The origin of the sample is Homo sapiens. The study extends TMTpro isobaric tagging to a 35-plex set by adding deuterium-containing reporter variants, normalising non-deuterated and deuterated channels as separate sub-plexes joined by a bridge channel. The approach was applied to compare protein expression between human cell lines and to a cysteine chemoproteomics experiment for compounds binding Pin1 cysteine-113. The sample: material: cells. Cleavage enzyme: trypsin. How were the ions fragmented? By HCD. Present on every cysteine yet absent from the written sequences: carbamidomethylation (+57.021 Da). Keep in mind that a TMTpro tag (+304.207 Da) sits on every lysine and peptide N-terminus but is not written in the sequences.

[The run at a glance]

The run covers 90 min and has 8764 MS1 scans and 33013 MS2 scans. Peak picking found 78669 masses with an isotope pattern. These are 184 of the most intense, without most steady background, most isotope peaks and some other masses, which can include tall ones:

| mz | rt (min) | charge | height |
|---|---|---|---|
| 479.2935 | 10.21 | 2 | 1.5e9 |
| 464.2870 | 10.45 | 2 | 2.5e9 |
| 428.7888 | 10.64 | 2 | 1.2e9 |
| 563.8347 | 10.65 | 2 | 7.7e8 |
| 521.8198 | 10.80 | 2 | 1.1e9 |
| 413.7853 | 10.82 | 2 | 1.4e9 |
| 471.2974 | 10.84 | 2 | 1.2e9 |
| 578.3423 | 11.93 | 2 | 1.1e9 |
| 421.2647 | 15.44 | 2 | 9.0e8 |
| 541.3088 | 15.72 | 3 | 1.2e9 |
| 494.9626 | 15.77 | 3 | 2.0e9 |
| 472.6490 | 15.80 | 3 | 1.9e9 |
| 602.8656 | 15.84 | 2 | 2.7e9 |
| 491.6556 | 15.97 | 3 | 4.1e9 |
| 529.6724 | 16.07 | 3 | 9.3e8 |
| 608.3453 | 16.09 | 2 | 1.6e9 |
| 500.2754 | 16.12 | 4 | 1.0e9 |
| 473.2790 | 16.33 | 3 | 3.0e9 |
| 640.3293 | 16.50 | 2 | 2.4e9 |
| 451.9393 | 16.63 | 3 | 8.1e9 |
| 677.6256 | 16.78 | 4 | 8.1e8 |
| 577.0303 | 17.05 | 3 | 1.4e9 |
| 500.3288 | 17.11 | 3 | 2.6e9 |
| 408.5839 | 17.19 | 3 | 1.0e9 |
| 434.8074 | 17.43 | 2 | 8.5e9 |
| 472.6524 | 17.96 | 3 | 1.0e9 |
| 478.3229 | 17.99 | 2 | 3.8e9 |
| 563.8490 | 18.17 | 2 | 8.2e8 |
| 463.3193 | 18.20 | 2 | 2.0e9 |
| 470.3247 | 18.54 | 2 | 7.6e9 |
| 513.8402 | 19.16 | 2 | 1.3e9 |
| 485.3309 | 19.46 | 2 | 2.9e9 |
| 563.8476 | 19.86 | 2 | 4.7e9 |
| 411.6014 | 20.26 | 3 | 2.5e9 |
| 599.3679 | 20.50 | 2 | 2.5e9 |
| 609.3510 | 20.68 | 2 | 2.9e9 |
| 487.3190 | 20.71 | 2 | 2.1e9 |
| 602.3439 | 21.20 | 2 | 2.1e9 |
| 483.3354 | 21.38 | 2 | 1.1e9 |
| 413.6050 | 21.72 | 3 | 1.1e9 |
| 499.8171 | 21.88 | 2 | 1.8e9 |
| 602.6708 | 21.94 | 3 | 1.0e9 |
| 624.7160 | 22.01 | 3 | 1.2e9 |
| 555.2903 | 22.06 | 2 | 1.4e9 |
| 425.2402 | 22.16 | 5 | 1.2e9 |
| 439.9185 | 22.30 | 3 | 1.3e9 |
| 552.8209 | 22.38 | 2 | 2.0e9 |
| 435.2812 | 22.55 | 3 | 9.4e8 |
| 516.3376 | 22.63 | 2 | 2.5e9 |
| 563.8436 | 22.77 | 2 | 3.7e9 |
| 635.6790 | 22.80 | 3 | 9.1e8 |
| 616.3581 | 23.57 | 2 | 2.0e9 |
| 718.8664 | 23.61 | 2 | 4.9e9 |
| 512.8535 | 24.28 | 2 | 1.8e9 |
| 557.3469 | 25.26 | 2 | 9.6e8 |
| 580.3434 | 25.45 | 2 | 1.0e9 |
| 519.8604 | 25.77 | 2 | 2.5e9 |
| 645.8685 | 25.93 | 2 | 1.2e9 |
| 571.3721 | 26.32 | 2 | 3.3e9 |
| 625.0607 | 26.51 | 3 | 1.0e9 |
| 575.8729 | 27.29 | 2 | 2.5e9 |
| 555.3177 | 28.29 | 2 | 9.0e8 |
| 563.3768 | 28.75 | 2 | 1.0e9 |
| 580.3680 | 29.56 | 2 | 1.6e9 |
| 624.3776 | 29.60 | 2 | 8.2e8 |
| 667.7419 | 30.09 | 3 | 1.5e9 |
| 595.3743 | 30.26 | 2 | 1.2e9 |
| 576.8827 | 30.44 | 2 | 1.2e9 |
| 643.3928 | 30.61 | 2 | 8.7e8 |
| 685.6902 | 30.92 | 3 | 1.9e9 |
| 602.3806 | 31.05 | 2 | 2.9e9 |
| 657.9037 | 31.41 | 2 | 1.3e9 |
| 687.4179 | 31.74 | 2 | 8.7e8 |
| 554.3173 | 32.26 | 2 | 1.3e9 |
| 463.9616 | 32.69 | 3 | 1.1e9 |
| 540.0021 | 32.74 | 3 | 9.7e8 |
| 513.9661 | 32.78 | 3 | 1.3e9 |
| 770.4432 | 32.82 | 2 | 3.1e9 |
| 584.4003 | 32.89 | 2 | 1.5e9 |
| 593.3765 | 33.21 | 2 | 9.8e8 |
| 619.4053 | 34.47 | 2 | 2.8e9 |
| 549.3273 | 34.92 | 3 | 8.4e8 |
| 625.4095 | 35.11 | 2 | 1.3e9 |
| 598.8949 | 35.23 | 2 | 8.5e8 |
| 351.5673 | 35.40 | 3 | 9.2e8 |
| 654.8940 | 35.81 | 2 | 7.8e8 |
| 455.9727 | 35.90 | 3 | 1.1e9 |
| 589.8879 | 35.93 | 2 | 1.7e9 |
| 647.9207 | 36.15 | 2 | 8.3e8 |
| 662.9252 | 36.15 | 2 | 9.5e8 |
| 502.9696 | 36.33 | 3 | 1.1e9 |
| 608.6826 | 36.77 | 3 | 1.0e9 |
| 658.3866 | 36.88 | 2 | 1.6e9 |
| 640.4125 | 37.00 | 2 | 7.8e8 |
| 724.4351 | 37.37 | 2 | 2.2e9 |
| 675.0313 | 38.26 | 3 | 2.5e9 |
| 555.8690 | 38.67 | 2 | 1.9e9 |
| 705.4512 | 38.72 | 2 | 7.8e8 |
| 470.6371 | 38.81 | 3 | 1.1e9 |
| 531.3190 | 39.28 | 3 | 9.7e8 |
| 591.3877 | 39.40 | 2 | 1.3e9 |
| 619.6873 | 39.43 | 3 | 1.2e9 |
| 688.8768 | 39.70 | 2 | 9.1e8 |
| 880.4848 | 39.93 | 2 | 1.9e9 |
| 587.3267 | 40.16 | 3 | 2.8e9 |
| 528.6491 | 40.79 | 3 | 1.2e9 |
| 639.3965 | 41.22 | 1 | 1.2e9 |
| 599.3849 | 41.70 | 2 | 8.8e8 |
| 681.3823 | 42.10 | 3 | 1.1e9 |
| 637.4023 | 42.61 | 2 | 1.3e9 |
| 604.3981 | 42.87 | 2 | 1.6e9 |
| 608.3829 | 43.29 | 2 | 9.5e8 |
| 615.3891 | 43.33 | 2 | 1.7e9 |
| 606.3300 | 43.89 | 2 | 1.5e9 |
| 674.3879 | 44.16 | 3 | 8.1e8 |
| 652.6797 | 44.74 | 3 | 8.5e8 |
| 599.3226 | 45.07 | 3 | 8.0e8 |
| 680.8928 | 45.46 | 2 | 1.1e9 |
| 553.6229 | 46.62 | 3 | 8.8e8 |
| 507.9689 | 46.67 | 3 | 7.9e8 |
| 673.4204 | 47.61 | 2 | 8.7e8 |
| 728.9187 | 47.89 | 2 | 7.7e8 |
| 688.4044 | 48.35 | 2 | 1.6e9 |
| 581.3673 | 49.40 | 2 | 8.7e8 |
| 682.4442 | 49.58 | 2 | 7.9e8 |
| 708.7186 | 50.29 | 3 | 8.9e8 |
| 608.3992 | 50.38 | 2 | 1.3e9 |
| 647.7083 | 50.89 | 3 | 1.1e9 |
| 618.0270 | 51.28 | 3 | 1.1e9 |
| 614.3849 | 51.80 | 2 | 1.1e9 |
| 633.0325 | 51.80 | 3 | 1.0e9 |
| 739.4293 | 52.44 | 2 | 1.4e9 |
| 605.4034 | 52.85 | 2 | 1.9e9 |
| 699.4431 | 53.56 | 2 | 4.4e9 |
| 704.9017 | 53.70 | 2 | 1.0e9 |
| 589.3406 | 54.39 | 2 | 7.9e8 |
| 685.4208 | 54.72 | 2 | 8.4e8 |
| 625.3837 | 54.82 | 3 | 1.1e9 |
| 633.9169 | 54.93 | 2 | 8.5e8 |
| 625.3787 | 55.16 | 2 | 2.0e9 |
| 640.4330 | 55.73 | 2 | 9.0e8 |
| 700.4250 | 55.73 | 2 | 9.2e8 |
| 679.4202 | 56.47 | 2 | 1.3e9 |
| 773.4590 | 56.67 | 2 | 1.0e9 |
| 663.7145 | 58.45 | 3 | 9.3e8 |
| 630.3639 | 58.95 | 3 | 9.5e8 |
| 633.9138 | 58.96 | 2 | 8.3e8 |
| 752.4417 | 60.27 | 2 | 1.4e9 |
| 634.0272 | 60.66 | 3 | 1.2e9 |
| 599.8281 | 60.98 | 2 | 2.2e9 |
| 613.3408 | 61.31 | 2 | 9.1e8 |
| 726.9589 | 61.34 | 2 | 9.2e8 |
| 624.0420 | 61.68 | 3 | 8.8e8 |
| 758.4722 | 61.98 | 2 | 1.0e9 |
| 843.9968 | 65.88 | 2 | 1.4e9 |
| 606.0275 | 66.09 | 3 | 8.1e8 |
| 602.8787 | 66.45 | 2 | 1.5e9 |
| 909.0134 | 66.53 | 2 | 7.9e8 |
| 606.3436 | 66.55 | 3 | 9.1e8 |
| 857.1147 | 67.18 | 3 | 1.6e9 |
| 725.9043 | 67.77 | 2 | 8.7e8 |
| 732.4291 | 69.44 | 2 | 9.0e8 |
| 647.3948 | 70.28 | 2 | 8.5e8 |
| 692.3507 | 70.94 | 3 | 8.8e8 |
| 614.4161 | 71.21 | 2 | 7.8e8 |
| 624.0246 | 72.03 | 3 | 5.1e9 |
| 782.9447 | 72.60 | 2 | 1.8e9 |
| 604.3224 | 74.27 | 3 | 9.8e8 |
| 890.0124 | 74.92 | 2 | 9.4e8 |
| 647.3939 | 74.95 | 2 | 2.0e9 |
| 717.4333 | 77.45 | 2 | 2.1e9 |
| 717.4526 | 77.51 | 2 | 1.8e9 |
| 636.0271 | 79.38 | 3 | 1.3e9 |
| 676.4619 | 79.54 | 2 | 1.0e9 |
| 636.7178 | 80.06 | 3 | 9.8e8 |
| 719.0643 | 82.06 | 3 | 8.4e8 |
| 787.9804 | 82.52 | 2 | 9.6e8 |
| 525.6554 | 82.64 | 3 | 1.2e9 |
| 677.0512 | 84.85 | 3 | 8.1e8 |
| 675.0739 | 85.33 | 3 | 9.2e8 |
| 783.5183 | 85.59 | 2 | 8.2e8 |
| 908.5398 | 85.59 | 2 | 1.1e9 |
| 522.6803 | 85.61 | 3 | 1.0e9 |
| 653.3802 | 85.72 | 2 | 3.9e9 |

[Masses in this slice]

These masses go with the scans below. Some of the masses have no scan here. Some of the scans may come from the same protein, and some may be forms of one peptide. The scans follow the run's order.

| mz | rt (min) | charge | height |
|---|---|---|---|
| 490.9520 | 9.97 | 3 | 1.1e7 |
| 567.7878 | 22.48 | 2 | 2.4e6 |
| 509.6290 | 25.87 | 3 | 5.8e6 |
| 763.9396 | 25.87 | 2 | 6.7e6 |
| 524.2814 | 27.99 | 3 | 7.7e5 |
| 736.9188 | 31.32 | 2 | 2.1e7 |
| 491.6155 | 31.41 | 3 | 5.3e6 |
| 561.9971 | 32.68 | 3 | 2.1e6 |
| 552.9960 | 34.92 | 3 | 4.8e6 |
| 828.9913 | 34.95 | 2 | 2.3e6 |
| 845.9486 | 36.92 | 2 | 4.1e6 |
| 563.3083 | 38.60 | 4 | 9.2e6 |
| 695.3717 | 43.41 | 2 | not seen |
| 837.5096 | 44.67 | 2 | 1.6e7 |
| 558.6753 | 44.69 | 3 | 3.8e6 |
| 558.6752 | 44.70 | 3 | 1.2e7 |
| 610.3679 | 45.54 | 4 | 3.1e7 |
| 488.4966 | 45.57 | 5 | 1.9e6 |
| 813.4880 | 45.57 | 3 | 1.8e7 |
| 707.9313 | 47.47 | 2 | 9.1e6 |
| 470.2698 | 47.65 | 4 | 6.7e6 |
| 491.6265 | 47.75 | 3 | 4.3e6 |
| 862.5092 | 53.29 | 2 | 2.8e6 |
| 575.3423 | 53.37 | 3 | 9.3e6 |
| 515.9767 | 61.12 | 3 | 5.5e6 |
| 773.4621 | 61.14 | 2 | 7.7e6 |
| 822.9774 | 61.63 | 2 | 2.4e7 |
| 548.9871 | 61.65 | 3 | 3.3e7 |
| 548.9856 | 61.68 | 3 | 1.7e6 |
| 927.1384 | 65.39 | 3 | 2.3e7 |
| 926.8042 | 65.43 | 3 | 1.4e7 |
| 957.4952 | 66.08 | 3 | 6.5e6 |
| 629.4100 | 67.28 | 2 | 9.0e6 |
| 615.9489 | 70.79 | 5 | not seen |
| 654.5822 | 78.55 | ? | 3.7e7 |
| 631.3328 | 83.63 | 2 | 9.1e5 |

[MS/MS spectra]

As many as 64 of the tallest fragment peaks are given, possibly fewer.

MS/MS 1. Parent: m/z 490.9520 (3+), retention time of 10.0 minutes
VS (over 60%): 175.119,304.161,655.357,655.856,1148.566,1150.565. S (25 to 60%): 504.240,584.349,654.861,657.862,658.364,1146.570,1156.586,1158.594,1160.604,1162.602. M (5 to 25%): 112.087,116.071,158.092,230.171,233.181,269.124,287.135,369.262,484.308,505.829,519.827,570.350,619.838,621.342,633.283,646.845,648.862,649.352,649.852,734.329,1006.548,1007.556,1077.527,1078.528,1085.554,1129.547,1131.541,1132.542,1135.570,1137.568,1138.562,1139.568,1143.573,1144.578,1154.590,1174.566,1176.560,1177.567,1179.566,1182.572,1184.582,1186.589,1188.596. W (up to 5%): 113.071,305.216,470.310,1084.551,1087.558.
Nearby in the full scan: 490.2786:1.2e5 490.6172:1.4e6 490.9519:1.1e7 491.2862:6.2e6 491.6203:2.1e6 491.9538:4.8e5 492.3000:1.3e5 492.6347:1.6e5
Hits:
#1 KTEAEER	99%
Protein: Protein RRP5 homolog (PDCD11, Q14690)
Peak assignments: 304.161: y2, 175.119: y1, 584.349: b5++, 504.240: y4, 484.308: b3++, 519.827: b4++, 734.329: y6, 158.092: y1-NH3, 112.087: imm R-NH3, 648.862: b6++, 633.283: y5, 287.135: y2-NH3, 369.262: b1++, 305.216: tag ion

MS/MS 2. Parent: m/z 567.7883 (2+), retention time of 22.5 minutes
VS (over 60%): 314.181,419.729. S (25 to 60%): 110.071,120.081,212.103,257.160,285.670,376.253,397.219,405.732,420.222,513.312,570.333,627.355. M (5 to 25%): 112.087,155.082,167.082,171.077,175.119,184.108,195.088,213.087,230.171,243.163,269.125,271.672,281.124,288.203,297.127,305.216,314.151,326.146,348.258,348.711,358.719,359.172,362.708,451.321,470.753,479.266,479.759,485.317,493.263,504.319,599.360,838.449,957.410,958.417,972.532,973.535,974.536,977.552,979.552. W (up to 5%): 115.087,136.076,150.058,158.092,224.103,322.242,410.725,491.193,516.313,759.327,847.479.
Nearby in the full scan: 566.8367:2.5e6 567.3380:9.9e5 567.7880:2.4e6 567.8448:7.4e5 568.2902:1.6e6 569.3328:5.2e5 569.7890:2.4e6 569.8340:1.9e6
Hits:
#1 AHGGPNFM	99%
Protein: CCR4-NOT transcription complex subunit 1 (CNOT1, A5YKK6)
Peak assignments: 314.181: b4++, 419.729: b6++, 376.253: b1, 627.355: b4, 513.312: b2, 110.071: imm H, 212.103: internal-PN, 120.081: imm F, 570.333: b3, 485.317: a2, 305.216: tag ion, 348.258: a1, 184.108: internal-PN-CO, 269.125: internal-GPN, 362.708: b5++, 599.360: a4, 155.082: internal-GP, 493.263: b7++, 297.127: y2, 326.146: internal-GGPN, 195.088: internal-HG, 359.172: internal-PNF, 838.449: b6, 150.058: y1, 410.725: b6-H2O++, 759.327: y7, 491.193: y4-NH3

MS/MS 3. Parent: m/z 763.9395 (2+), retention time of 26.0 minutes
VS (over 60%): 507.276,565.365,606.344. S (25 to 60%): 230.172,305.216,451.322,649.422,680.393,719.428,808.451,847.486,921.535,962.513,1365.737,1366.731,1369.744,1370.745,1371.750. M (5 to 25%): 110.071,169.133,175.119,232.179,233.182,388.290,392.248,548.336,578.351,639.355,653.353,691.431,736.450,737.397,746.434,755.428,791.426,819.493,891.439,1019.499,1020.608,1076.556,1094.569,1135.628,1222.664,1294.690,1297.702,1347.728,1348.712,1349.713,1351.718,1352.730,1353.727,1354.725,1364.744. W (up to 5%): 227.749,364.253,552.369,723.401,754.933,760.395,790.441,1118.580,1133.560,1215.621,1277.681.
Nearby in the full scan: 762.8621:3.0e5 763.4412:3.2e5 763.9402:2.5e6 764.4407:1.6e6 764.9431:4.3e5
Hits:
#1 SDVLQDNK	99%
Protein: Mediator of RNA polymerase II transcription subunit 17 (MED17, Q9NVC6)
Peak assignments: 507.276: b2, 606.344: b3, 565.365: y2, 719.428: b4, 962.513: b6, 680.393: y3, 808.451: y4, 847.486: b5, 451.322: y1, 305.216: tag ion, 921.535: y5, 1020.608: y6, 392.248: b1, 1076.556: b7, 791.426: y4-NH3, 578.351: a3, 755.428: p-NH3++, 691.431: a4, 819.493: a5, 1135.628: y7, 548.336: y2-NH3, 790.441: y4-H2O, 364.253: a1, 754.933: p-H2O++

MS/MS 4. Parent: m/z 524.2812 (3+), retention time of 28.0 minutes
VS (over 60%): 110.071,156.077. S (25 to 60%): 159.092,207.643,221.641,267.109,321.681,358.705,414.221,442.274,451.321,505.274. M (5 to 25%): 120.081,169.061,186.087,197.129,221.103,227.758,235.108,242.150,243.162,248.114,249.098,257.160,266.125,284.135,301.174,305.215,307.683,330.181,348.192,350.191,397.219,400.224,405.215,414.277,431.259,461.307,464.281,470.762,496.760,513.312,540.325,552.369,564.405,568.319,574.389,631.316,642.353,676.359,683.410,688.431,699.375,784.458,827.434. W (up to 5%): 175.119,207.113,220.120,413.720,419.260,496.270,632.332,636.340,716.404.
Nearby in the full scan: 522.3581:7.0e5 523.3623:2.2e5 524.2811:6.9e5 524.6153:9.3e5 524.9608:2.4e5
Hits:
#1 HAEGQLSFIQH	99%
Protein: CCR4-NOT transcription complex subunit 1 (CNOT1, A5YKK6)
Peak assignments: 110.071: imm H, 156.077: y1, 221.641: b1++, 442.274: b1, 414.221: b5++, 505.274: b7-H2O++, 267.109: y2-NH3, 321.681: b3++, 120.081: imm F, 257.160: b2++, 266.125: y2-H2O, 513.312: b2, 350.191: b4++, 699.375: b4, 642.353: b3, 827.434: b5, 414.277: a1, 305.215: tag ion, 470.762: b6++, 186.087: internal-GQ, 284.135: y2, 631.316: y5, 242.150: internal-QL, 397.219: y3, 235.108: internal-SF, 330.181: internal-LSF-H2O, 348.192: internal-LSF, 405.215: b5-H2O++, 207.113: internal-SF-CO

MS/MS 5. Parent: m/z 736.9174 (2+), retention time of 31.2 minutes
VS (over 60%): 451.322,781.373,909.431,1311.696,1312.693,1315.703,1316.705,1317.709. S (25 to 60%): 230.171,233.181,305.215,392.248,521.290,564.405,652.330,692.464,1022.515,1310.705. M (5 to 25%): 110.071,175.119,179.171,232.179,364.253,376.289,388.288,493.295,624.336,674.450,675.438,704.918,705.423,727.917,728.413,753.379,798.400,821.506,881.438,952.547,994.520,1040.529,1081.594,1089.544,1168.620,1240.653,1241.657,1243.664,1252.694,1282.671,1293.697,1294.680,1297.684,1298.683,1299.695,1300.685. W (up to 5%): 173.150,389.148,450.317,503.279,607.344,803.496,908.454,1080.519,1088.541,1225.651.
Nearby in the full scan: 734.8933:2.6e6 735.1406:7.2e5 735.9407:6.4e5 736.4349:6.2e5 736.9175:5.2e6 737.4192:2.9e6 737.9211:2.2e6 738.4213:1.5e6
Hits:
#1 SEMEQLK	99%
Protein: Centromere-associated protein E (CENPE, Q02224) (or a close relative)
Peak assignments: 909.431: b5, 451.322: y1, 781.373: b4, 564.405: y2, 1022.515: b6, 305.215: tag ion, 521.290: b2, 652.330: b3, 692.464: y3, 392.248: b1, 821.506: y4, 881.438: a5, 952.547: y5, 753.379: a4, 624.336: a3, 994.520: a6, 493.295: a2, 675.438: y3-NH3, 728.413: p-H2O++ isotope, 1081.594: y6, 727.917: p-H2O++, 364.253: a1, 674.450: y3-H2O, 803.496: y4-H2O, 503.279: b2-H2O, 389.148: internal-MEQ

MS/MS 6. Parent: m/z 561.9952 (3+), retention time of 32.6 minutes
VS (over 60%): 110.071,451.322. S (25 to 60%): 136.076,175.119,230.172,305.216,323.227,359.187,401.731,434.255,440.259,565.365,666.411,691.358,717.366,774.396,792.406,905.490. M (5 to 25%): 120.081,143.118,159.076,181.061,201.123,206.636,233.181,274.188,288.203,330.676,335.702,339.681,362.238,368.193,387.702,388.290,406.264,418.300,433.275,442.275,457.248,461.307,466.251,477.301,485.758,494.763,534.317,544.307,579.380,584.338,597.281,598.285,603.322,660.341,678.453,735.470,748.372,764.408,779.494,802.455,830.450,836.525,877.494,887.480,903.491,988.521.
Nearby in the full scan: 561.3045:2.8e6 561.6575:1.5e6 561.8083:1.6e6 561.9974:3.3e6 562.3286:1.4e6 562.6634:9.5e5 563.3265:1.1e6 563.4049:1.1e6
Hits:
#1 EQETLISQK	90%
Protein: AT-rich interactive domain-containing protein 5B (ARID5B, Q14865)
Peak assignments: 451.322: y1, 792.406: b4, 666.411: y3, 774.396: b4-H2O, 305.216: tag ion, 691.358: b3, 905.490: b5, 434.255: b1, 579.380: y2, 534.317: a2, 887.480: b5-H2O, 877.494: a5, 779.494: y4, 544.307: b2-H2O, 764.408: a4, 406.264: a1

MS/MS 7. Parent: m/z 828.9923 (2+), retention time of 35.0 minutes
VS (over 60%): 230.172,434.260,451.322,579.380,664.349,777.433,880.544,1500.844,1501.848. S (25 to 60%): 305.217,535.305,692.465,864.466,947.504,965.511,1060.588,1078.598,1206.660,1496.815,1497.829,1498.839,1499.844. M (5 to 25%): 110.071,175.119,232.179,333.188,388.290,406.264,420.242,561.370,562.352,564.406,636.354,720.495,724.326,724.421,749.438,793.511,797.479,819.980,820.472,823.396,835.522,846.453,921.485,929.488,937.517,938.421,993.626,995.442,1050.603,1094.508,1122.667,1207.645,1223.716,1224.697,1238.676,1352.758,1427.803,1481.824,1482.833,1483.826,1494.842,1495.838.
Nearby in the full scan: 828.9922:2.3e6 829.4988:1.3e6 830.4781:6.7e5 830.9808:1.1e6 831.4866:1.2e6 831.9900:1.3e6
Hits:
#1 ETEISTIQK	99%
Protein: Centromere-associated protein E (CENPE, Q02224)
Peak assignments: 451.322: y1, 664.349: b3, 579.380: y2, 777.433: b4, 880.544: y5, 434.260: b1, 947.504: b6-H2O, 965.511: b6, 305.217: tag ion, 864.466: b5, 692.465: y3, 1078.598: b7, 1060.588: b7-H2O, 1206.660: b8, 535.305: b2, 793.511: y4, 993.626: y6, 636.354: a3, 749.438: a4, 406.264: a1, 562.352: y2-NH3, 1223.716: y8, 846.453: b5-H2O, 820.472: p-NH3++, 561.370: y2-H2O, 937.517: a6, 1122.667: y7, 1050.603: a7, 819.980: p-H2O++

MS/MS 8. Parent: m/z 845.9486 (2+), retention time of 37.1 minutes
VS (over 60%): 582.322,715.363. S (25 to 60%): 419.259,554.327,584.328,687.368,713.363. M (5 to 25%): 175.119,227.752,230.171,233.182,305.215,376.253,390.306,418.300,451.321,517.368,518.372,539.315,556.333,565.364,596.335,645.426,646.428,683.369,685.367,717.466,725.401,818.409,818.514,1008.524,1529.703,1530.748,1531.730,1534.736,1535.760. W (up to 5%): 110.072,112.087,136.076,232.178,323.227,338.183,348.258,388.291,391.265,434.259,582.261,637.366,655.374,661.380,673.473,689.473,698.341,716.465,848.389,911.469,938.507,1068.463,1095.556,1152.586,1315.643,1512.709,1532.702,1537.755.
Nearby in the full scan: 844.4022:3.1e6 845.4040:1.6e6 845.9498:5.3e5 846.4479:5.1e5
Hits:
#1 AYGSPWCNK	90%
Protein: CCR4-NOT transcription complex subunit 1 (CNOT1, A5YKK6)
Peak assignments: 305.215: tag ion, 376.253: b1, 683.369: b4, 1008.524: y5, 451.321: y1, 725.401: y3, 539.315: b2, 565.364: y2, 596.335: b3, 348.258: a1, 655.374: a4, 1152.586: y7, 136.076: imm Y, 1315.643: y8, 1095.556: y6, 911.469: y4

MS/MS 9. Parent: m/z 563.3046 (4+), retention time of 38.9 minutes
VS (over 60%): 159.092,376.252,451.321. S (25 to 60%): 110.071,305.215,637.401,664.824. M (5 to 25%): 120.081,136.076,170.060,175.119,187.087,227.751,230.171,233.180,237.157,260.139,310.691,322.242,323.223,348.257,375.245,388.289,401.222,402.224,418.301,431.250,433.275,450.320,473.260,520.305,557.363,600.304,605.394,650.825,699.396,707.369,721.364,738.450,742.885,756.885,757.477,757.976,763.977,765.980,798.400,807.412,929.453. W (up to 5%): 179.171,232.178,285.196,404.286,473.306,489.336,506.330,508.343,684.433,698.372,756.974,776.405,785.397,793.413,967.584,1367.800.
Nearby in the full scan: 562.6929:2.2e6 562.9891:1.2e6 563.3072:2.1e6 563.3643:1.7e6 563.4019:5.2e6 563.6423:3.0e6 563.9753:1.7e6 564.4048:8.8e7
Hits:
#1 APPEDDNREIATWK	99%
Protein: CCR4-NOT transcription complex subunit 1 (CNOT1, A5YKK6)
Peak assignments: 376.252: b1, 451.321: y1, 159.092: imm W, 664.824: b9++, 305.215: tag ion, 637.401: y2, 756.885: b11++, 310.691: y2-NH3++, 721.364: b10++, 348.257: a1, 738.450: y3, 798.400: b12-H2O++, 600.304: b8++, 807.412: b12++, 929.453: b6, 699.396: b4, 776.405: y10++, 473.306: b2

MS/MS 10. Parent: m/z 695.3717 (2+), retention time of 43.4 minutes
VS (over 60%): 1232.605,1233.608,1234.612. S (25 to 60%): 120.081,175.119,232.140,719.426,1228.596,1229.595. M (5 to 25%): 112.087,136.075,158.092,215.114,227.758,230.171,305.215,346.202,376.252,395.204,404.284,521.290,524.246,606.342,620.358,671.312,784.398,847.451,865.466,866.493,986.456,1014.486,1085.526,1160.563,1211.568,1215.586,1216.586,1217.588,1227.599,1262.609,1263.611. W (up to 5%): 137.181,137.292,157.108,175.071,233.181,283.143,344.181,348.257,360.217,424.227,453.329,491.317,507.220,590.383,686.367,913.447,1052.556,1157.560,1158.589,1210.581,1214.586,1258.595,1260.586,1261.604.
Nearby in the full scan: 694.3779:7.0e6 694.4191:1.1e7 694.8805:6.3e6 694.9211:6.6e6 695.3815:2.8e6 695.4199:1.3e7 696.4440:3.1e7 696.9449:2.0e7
Hits:
#1 ATELFYEGR	99%
Protein: Bifunctional peptidase and arginyl-hydroxylase JMJD5 (KDM8, Q8N371)
Peak assignments: 232.140: y2, 719.426: b4, 175.119: y1, 120.081: imm F, 136.075: imm Y, 866.493: b5, 671.312: y5, 606.342: b3, 784.398: y6, 158.092: y1-NH3, 305.215: tag ion, 112.087: imm R-NH3, 376.252: b1, 1014.486: y8, 524.246: y4, 215.114: y2-NH3, 1158.589: b7, 507.220: y4-NH3, 686.367: p-H2O++, 348.257: a1, 157.108: y1-H2O, 344.181: internal-TEL, 913.447: y7

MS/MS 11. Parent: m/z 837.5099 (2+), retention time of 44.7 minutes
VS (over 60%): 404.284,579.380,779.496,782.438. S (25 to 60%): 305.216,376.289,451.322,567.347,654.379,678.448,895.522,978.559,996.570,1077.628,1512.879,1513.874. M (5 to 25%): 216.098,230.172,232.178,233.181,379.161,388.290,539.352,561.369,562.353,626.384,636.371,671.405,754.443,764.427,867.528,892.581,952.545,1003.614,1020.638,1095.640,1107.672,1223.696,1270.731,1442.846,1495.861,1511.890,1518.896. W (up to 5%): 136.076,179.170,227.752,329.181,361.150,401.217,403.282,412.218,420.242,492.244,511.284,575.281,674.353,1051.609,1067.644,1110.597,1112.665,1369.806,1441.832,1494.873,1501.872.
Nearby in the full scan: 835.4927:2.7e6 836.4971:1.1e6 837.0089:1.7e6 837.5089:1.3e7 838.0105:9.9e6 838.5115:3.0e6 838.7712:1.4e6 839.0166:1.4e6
Hits:
#1 VYSQITVQK	99%
Protein: Epidermal growth factor receptor kinase substrate 8 (EPS8, Q12929)
Peak assignments: 404.284: b1, 782.438: b4, 779.496: y4, 579.380: y2, 895.522: b5, 451.322: y1, 996.570: b6, 376.289: a1, 567.347: b2, 305.216: tag ion, 678.448: y3, 654.379: b3, 978.559: b6-H2O, 1077.628: b7-H2O, 892.581: y5, 1270.731: y8, 1095.640: b7, 754.443: a4, 764.427: b4-H2O, 1107.672: y7, 1223.696: b8, 562.353: y2-NH3, 867.528: a5, 1020.638: y6, 539.352: a2, 561.369: y2-H2O, 636.371: b3-H2O, 379.161: internal-YSQ, 626.384: a3, 216.098: internal-SQ, 1003.614: y6-NH3, 1067.644: a7, 492.244: internal-YSQI, 361.150: internal-YSQ-H2O, 329.181: internal-SQI, 136.076: imm Y

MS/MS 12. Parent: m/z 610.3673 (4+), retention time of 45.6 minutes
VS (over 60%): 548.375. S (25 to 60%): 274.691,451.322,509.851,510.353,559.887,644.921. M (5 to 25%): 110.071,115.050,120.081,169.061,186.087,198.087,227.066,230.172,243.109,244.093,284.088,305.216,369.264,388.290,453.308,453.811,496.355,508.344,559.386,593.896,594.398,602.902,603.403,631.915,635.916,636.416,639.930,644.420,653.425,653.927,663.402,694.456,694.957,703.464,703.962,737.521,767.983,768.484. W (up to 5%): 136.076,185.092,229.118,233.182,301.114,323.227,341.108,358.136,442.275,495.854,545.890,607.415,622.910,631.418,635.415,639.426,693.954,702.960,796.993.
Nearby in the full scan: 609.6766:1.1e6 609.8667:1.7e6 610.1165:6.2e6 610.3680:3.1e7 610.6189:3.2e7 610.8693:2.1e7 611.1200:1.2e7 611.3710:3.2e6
Hits:
#1 KPALVSTVEGGQDPK	99%
Protein: Protein RRP5 homolog (PDCD11, Q14690)
Peak assignments: 548.375: y2, 451.322: y1, 274.691: y2++, 509.851: b4++, 453.811: b3++ isotope, 453.308: b3++, 559.386: b5++, 644.420: b7-H2O++, 602.902: b6++, 653.425: b7++, 369.264: b1++, 663.402: y3, 115.050: internal-GG, 305.216: tag ion, 593.896: b6-H2O++, 186.087: internal-GQ, 243.109: internal-GGQ, 737.521: b1, 244.093: internal-QD, 703.962: b8++ 2nd isotope, 703.464: b8++ isotope, 358.136: internal-GGQD, 693.954: b8-H2O++, 229.118: internal-VE, 301.114: internal-GQD, 702.960: b8++

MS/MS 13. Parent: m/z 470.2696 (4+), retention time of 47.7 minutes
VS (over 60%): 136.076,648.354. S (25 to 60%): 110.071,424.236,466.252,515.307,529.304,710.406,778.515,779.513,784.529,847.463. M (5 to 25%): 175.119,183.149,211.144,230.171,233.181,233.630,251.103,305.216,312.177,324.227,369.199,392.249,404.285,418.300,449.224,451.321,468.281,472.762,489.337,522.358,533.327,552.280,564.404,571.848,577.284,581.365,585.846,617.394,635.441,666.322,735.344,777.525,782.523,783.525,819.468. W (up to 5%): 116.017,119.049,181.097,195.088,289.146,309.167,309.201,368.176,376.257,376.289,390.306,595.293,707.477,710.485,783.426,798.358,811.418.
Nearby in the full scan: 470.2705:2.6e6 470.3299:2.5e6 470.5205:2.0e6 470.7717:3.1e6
Hits:
#1 YLEHPLLLEPGHR	99%
Protein: Tubulin--tyrosine ligase (TTL, Q8NG68)
Peak assignments: 136.076: imm Y, 424.236: b4++, 466.252: y4, 110.071: imm H, 710.406: b3, 529.304: b6++, 847.463: b4, 369.199: y3, 233.630: y4++, 175.119: y1, 472.762: b5++, 585.846: b7++, 183.149: internal-PL-CO, 305.216: tag ion, 211.144: internal-PL, 581.365: b2, 577.284: y5-H2O, 449.224: y4-NH3, 819.468: a4, 312.177: y2, 468.281: b1, 324.227: internal-PLL, 595.293: y5, 195.088: internal-GH, 289.146: y5-H2O++

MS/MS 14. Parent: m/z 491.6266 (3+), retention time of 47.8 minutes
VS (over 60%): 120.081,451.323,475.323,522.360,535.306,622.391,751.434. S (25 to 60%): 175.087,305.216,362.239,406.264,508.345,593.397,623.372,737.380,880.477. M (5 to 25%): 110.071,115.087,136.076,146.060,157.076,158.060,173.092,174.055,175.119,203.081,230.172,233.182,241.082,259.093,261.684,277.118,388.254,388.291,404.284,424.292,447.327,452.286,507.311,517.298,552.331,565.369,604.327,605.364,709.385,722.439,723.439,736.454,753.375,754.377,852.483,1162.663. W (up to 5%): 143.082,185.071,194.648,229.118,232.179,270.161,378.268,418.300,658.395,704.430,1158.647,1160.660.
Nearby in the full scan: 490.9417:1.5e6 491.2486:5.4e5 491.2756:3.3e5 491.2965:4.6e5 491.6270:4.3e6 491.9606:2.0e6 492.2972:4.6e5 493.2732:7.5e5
Hits:
#1 GLFEEAAK	99%
Protein: Nuclear pore complex protein Nup93 (NUP93, Q8N1F7)
Peak assignments: 451.323: y1, 475.323: b2, 120.081: imm F, 622.391: b3, 751.434: b4, 522.360: y2, 305.216: tag ion, 593.397: y3, 362.239: b1, 880.477: b5, 447.327: a2, 723.439: a4, 259.093: internal-EE, 241.082: internal-EE-H2O, 115.087: internal-AA-CO, 277.118: internal-FE, 722.439: y4, 261.684: y2++, 852.483: a5, 143.082: internal-AA, 704.430: y4-H2O

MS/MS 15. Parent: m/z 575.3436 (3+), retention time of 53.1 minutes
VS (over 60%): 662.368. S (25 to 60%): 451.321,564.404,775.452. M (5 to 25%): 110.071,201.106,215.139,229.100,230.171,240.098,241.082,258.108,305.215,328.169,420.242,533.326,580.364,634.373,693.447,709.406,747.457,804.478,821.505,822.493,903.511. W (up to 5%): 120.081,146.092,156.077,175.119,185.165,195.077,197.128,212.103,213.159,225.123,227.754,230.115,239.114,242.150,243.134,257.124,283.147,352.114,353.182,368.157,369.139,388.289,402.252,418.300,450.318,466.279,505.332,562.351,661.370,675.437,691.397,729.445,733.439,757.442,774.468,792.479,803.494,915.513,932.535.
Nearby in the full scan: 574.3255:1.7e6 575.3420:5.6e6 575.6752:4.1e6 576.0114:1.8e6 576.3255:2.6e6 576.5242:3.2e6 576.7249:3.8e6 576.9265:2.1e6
Hits:
#1 DLEIQQELK	99%
Protein: Centromere-associated protein E (CENPE, Q02224)
Peak assignments: 662.368: b3, 451.321: y1, 564.404: y2, 775.452: b4, 533.326: b2, 420.242: b1, 693.447: y3, 903.511: b5, 240.098: internal-QE-H2O, 634.373: a3, 821.505: y4, 804.478: y4-NH3, 215.139: internal-LE-CO, 305.215: tag ion, 258.108: internal-QE, 747.457: a4, 242.150: internal-IQ, 243.134: internal-LE, 257.124: internal-QQ, 402.252: y4-H2O++, 675.437: y3-H2O, 505.332: a2, 757.442: b4-H2O, 466.279: y5-H2O++, 932.535: y5-NH3, 803.494: y4-H2O, 230.115: internal-QE-CO, 225.123: internal-LE-H2O

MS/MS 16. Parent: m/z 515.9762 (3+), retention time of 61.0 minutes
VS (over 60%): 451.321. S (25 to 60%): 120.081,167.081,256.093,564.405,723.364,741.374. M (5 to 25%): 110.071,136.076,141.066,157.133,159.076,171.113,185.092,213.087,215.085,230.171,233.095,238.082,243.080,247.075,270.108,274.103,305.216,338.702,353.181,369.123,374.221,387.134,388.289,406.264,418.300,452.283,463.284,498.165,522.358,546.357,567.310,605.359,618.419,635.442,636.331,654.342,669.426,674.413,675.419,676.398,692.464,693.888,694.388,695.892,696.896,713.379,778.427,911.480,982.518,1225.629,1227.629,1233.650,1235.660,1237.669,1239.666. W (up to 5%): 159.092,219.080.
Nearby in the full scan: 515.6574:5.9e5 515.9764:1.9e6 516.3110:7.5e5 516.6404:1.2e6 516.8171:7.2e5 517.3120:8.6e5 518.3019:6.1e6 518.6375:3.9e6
Hits:
#1 FDSSLGALK	99%
Protein: Centromere-associated protein E (CENPE, Q02224)
Peak assignments: 451.321: y1, 741.374: b4, 723.364: b4-H2O, 120.081: imm F, 564.405: y2, 567.310: b2, 692.464: y4, 654.342: b3, 911.480: b6, 305.216: tag ion, 452.283: b1, 636.331: b3-H2O, 713.379: a4, 618.419: y3-NH3, 635.442: y3, 982.518: b7

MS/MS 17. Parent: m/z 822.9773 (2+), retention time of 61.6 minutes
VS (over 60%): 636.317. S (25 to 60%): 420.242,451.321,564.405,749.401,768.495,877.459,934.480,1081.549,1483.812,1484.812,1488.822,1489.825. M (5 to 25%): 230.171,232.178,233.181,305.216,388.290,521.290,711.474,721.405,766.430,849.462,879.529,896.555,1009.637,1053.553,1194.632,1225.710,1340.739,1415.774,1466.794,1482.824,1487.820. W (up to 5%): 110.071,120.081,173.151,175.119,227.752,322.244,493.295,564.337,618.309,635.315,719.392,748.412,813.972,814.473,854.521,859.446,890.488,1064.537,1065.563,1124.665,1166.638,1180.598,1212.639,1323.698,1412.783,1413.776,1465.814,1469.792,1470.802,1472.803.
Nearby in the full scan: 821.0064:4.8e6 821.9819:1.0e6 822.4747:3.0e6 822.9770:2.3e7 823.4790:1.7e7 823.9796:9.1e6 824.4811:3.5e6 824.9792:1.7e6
Hits:
#1 DTDIQGFLK	99%
Protein: Nuclear pore complex protein Nup93 (NUP93, Q8N1F7)
Peak assignments: 636.317: b3, 451.321: y1, 768.495: y4, 877.459: b5, 1081.549: b7, 749.401: b4, 934.480: b6, 420.242: b1, 564.405: y2, 1194.632: b8, 1053.553: a7, 896.555: y5, 1009.637: y6, 305.216: tag ion, 711.474: y3, 879.529: y5-NH3, 1225.710: y8, 721.405: a4, 521.290: b2, 849.462: a5, 120.081: imm F, 814.473: p-H2O++ isotope, 1166.638: a8, 618.309: b3-H2O, 1124.665: y7, 493.295: a2, 813.972: p-H2O++, 859.446: b5-H2O

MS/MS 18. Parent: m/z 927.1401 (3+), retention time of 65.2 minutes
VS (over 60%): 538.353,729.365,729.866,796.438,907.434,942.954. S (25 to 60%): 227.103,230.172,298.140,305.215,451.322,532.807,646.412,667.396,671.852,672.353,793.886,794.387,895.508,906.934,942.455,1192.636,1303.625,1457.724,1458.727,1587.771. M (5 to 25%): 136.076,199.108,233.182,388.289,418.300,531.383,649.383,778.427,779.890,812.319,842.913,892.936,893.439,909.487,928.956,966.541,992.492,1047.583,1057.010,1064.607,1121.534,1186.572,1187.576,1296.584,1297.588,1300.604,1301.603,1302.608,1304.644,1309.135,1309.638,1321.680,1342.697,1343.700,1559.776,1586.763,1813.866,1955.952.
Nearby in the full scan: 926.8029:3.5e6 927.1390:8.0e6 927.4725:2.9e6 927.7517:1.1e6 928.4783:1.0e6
Hits:
#1 LLDRFDYDDEPEAVEESK picked at isotope +1	99%
Protein: SR-related and CTD-associated factor 4 (SCAF4, O95104)
Peak assignments: 729.866: b9++ isotope, 729.365: b9++, 796.438: y4, 907.434: b12++ isotope, 538.353: y2, 942.954: b13++ isotope, 667.396: y3, 794.387: b10++ isotope, 451.322: y1, 1458.727: b9 isotope, 672.353: b8++ isotope, 532.807: b6++, 1457.724: b9, 906.934: b12++, 793.886: b10++, 671.852: b8++, 895.508: y5, 298.140: internal-PEA, 1587.771: b10 isotope, 646.412: b3, 942.455: b13++, 305.215: tag ion, 1192.636: y8, 227.103: internal-EP, 966.541: y6, 1064.607: b6, 418.300: b1, 1586.763: b10, 1343.700: b8 isotope, 1342.697: b8, 778.427: y4-H2O, 1047.583: b6-NH3, 199.108: internal-EP-CO, 1321.680: y9, 136.076: imm Y, 531.383: b2, 1304.644: y9-NH3, 649.383: y3-H2O

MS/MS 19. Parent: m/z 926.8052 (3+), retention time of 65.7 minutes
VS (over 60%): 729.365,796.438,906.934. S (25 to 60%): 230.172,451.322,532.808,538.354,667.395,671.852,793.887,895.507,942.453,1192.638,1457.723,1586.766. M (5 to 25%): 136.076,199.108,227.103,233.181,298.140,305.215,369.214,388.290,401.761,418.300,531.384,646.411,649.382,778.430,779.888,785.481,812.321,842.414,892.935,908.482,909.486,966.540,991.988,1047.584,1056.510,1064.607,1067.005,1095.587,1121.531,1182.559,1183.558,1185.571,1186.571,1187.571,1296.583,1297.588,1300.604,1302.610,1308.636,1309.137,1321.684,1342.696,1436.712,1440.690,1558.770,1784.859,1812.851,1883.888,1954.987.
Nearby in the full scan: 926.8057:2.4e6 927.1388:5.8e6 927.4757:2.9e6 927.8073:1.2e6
Hits:
#1 LLDRFDYDDEPEAVEESK	99%
Protein: SR-related and CTD-associated factor 4 (SCAF4, O95104)
Peak assignments: 729.365: b9++, 796.438: y4, 906.934: b12++, 538.354: y2, 1457.723: b9, 942.453: b13++, 667.395: y3, 793.887: b10++, 671.852: b8++, 451.322: y1, 532.808: b6++, 1192.638: y8, 895.507: y5, 1586.766: b10, 966.540: y6, 298.140: internal-PEA, 646.411: b3, 1064.607: b6, 418.300: b1, 227.103: internal-EP, 1342.696: b8, 991.988: b14++, 305.215: tag ion, 778.430: y4-H2O, 842.414: b11++, 1047.584: b6-NH3, 1321.684: y9, 531.384: b2, 1056.510: b15++, 136.076: imm Y, 1436.712: y10, 1558.770: a10, 199.108: internal-EP-CO, 649.382: y3-H2O, 1067.005: y15++, 1812.851: b12, 785.481: b4-NH3, 1095.587: y7, 401.761: b4++, 1883.888: b13, 1784.859: a12, 1440.690: b9-NH3

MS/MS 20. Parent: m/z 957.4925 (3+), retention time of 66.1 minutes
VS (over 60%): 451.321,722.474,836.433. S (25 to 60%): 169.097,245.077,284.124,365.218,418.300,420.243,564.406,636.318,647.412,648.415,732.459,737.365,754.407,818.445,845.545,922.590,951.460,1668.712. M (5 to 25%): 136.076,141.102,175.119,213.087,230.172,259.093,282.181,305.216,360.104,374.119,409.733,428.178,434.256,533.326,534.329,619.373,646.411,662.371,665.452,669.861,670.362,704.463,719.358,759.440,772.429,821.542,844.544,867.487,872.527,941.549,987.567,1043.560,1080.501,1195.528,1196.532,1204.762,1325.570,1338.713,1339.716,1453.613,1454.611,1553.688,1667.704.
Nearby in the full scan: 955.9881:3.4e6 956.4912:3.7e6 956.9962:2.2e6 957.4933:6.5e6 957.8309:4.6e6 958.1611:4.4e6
Hits:
#1 DSETVDEDEEVDPALTVGTIK	99%
Protein: Protein RRP5 homolog (PDCD11, Q14690)
Peak assignments: 722.474: y4, 451.321: y1, 836.433: b5, 737.365: b4, 420.243: b1, 951.460: b6, 564.406: y2, 636.318: b3, 922.590: y6, 284.124: internal-DPA, 821.542: y5, 1080.501: b7, 1196.532: b8 isotope, 1454.611: b10 isotope, 665.452: y3, 305.216: tag ion, 704.463: y4-H2O, 1195.528: b8, 360.104: internal-DED, 1453.613: b10, 282.181: internal-PAL, 1667.704: b12, 374.119: internal-EDE, 719.358: b4-H2O

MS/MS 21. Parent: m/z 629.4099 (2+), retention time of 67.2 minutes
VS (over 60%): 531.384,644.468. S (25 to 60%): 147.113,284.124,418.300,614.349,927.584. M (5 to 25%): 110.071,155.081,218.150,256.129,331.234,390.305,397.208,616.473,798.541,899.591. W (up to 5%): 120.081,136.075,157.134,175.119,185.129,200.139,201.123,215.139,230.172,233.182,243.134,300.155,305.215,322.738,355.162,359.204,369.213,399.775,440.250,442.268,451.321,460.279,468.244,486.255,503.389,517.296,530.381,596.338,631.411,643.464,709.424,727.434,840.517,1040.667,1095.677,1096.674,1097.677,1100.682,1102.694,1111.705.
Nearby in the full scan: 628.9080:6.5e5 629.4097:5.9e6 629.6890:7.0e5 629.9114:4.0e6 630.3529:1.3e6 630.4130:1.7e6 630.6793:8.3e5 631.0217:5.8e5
Hits:
#1 LLIPRWR	85%
Protein: Putative uncharacterized protein encoded by LINC00479 (LINC00479, Q96M42)
Peak assignments: 644.468: b3, 531.384: b2, 614.349: y4, 418.300: b1, 616.473: a3, 390.305: a1, 305.215: tag ion, 727.434: y5, 503.389: a2, 596.338: y4-H2O, 517.296: y3, 175.119: y1, 840.517: y6

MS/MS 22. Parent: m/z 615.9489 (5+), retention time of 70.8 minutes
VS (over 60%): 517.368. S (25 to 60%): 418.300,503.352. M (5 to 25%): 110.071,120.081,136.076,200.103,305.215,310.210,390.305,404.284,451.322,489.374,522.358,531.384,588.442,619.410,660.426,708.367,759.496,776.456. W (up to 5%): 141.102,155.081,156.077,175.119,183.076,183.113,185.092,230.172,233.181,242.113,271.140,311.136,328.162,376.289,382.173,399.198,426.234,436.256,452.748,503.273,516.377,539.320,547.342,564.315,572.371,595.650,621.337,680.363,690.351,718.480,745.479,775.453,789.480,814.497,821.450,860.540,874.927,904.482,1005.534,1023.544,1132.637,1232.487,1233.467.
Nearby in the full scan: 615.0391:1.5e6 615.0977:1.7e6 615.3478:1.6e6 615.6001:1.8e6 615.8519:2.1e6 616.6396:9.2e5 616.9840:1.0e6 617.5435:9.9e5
Hits:
#1 MQGSITTPGSIALAQAQAQAQVPAK	90%
Protein: CCR4-NOT transcription complex subunit 1 (CNOT1, A5YKK6)
Peak assignments: 619.410: y3, 451.322: y1, 708.367: b4, 305.215: tag ion, 310.210: y3++, 522.358: y2, 436.256: b1, 690.351: b4-H2O, 821.450: b5, 564.315: b2, 1023.544: b7, 621.337: b3, 904.482: b6-H2O, 1005.534: b7-H2O, 718.480: y4

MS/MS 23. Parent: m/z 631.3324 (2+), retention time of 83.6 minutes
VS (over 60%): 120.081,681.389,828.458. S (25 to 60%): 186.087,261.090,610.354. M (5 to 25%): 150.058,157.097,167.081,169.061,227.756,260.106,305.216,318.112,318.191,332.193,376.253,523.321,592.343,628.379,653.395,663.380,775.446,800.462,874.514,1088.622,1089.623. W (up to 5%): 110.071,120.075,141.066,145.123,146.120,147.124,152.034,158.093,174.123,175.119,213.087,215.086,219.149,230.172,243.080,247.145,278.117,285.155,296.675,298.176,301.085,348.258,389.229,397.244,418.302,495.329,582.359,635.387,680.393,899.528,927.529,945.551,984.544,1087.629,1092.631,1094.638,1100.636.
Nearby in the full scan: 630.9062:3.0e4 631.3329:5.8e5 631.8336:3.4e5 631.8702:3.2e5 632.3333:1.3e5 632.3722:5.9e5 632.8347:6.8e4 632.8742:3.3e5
Hits:
#1 AFSAFVGQM	99%
Protein: CCR4-NOT transcription complex subunit 1 (CNOT1, A5YKK6)
Peak assignments: 681.389: b4, 120.081: imm F, 828.458: b5, 610.354: b3, 186.087: internal-GQ, 261.090: y2-NH3, 800.462: a5, 260.106: y2-H2O, 376.253: b1, 663.380: b4-H2O, 653.395: a4, 592.343: b3-H2O, 318.112: y3-NH3, 523.321: b2, 150.058: y1, 157.097: internal-VG, 305.216: tag ion, 219.149: internal-FV-CO, 927.529: b6, 348.258: a1, 582.359: a3, 984.544: b7, 495.329: a2, 285.155: internal-VGQ, 899.528: a6, 247.145: internal-FV, 278.117: y2, 158.093: internal-GQ-CO

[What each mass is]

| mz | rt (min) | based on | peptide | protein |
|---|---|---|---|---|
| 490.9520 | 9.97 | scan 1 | KTEAEER | PDCD11 |
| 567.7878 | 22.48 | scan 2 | AHGGPNFM | CNOT1 |
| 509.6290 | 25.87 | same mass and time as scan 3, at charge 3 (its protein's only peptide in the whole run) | SDVLQDNK | MED17 (rests on one peptide) |
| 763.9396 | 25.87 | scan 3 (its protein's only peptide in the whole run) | SDVLQDNK | MED17 (rests on one peptide) |
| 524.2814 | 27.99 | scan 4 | HAEGQLSFIQH | CNOT1 |
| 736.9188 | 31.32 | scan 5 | SEMEQLK | CENPE (or a close relative) |
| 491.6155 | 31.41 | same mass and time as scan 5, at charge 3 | SEMEQLK | CENPE (or a close relative) |
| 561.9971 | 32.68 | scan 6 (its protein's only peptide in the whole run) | EQETLISQK | ARID5B (rests on one peptide) |
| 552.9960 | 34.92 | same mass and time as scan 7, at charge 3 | ETEISTIQK | CENPE |
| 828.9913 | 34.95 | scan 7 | ETEISTIQK | CENPE |
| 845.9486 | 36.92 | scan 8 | AYGSPWCNK | CNOT1 |
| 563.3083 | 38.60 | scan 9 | APPEDDNREIATWK | CNOT1 |
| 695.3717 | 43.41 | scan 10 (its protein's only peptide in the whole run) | ATELFYEGR | KDM8 (rests on one peptide) |
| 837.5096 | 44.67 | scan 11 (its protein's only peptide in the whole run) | VYSQITVQK | EPS8 (rests on one peptide) |
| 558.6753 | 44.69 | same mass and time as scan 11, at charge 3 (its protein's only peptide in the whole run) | VYSQITVQK | EPS8 (rests on one peptide) |
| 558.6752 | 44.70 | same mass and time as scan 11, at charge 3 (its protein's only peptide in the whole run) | VYSQITVQK | EPS8 (rests on one peptide) |
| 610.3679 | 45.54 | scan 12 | KPALVSTVEGGQDPK | PDCD11 |
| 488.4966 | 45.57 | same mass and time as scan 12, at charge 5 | KPALVSTVEGGQDPK | PDCD11 |
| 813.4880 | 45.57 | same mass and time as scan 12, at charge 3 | KPALVSTVEGGQDPK | PDCD11 |
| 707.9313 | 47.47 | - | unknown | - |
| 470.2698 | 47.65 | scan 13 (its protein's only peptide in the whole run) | YLEHPLLLEPGHR | TTL (rests on one peptide) |
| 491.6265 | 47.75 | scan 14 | GLFEEAAK | NUP93 |
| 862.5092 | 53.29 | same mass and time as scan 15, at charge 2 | DLEIQQELK | CENPE |
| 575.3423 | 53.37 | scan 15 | DLEIQQELK | CENPE |
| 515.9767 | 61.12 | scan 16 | FDSSLGALK | CENPE |
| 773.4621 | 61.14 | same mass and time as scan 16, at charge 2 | FDSSLGALK | CENPE |
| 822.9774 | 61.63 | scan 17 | DTDIQGFLK | NUP93 |
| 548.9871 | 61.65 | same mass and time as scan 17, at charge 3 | DTDIQGFLK | NUP93 |
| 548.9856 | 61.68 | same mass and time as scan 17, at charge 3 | DTDIQGFLK | NUP93 |
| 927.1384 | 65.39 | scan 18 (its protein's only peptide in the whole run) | LLDRFDYDDEPEAVEESK picked at isotope +1 | SCAF4 (rests on one peptide) |
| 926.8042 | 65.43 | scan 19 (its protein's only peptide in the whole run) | LLDRFDYDDEPEAVEESK | SCAF4 (rests on one peptide) |
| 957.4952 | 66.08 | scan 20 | DSETVDEDEEVDPALTVGTIK | PDCD11 |
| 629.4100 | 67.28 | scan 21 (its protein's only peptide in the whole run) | LLIPRWR | LINC00479 (rests on one peptide) |
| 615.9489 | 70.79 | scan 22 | MQGSITTPGSIALAQAQAQAQVPAK | CNOT1 |
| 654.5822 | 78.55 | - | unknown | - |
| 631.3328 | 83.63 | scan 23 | AFSAFVGQM | CNOT1 |

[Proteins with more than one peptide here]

- Scans 1, 12 and 20: 3 peptides of Protein RRP5 homolog (PDCD11, Q14690). These scans cover residues 707-721, 1009-1029 and 1421-1427 of its 1871 residues.
- Scans 2, 4, 8, 9, 22 and 23: 6 peptides of CCR4-NOT transcription complex subunit 1 (CNOT1, A5YKK6). These scans cover residues 401-411, 436-449, 1005-1029, 1700-1708, 1824-1831 and 1875-1883 of its 2376 residues.
- Scans 5, 7, 15 and 16: 4 peptides of Centromere-associated protein E (CENPE, Q02224). These scans cover residues 857-865, 1504-1512, 1847-1853 and 1919-1927 of its 2701 residues. 1 of the peptides could also come from a close relative.
- Scans 14 and 17: 2 peptides of Nuclear pore complex protein Nup93 (NUP93, Q8N1F7). These scans cover residues 95-103 and 620-627 of its 819 residues.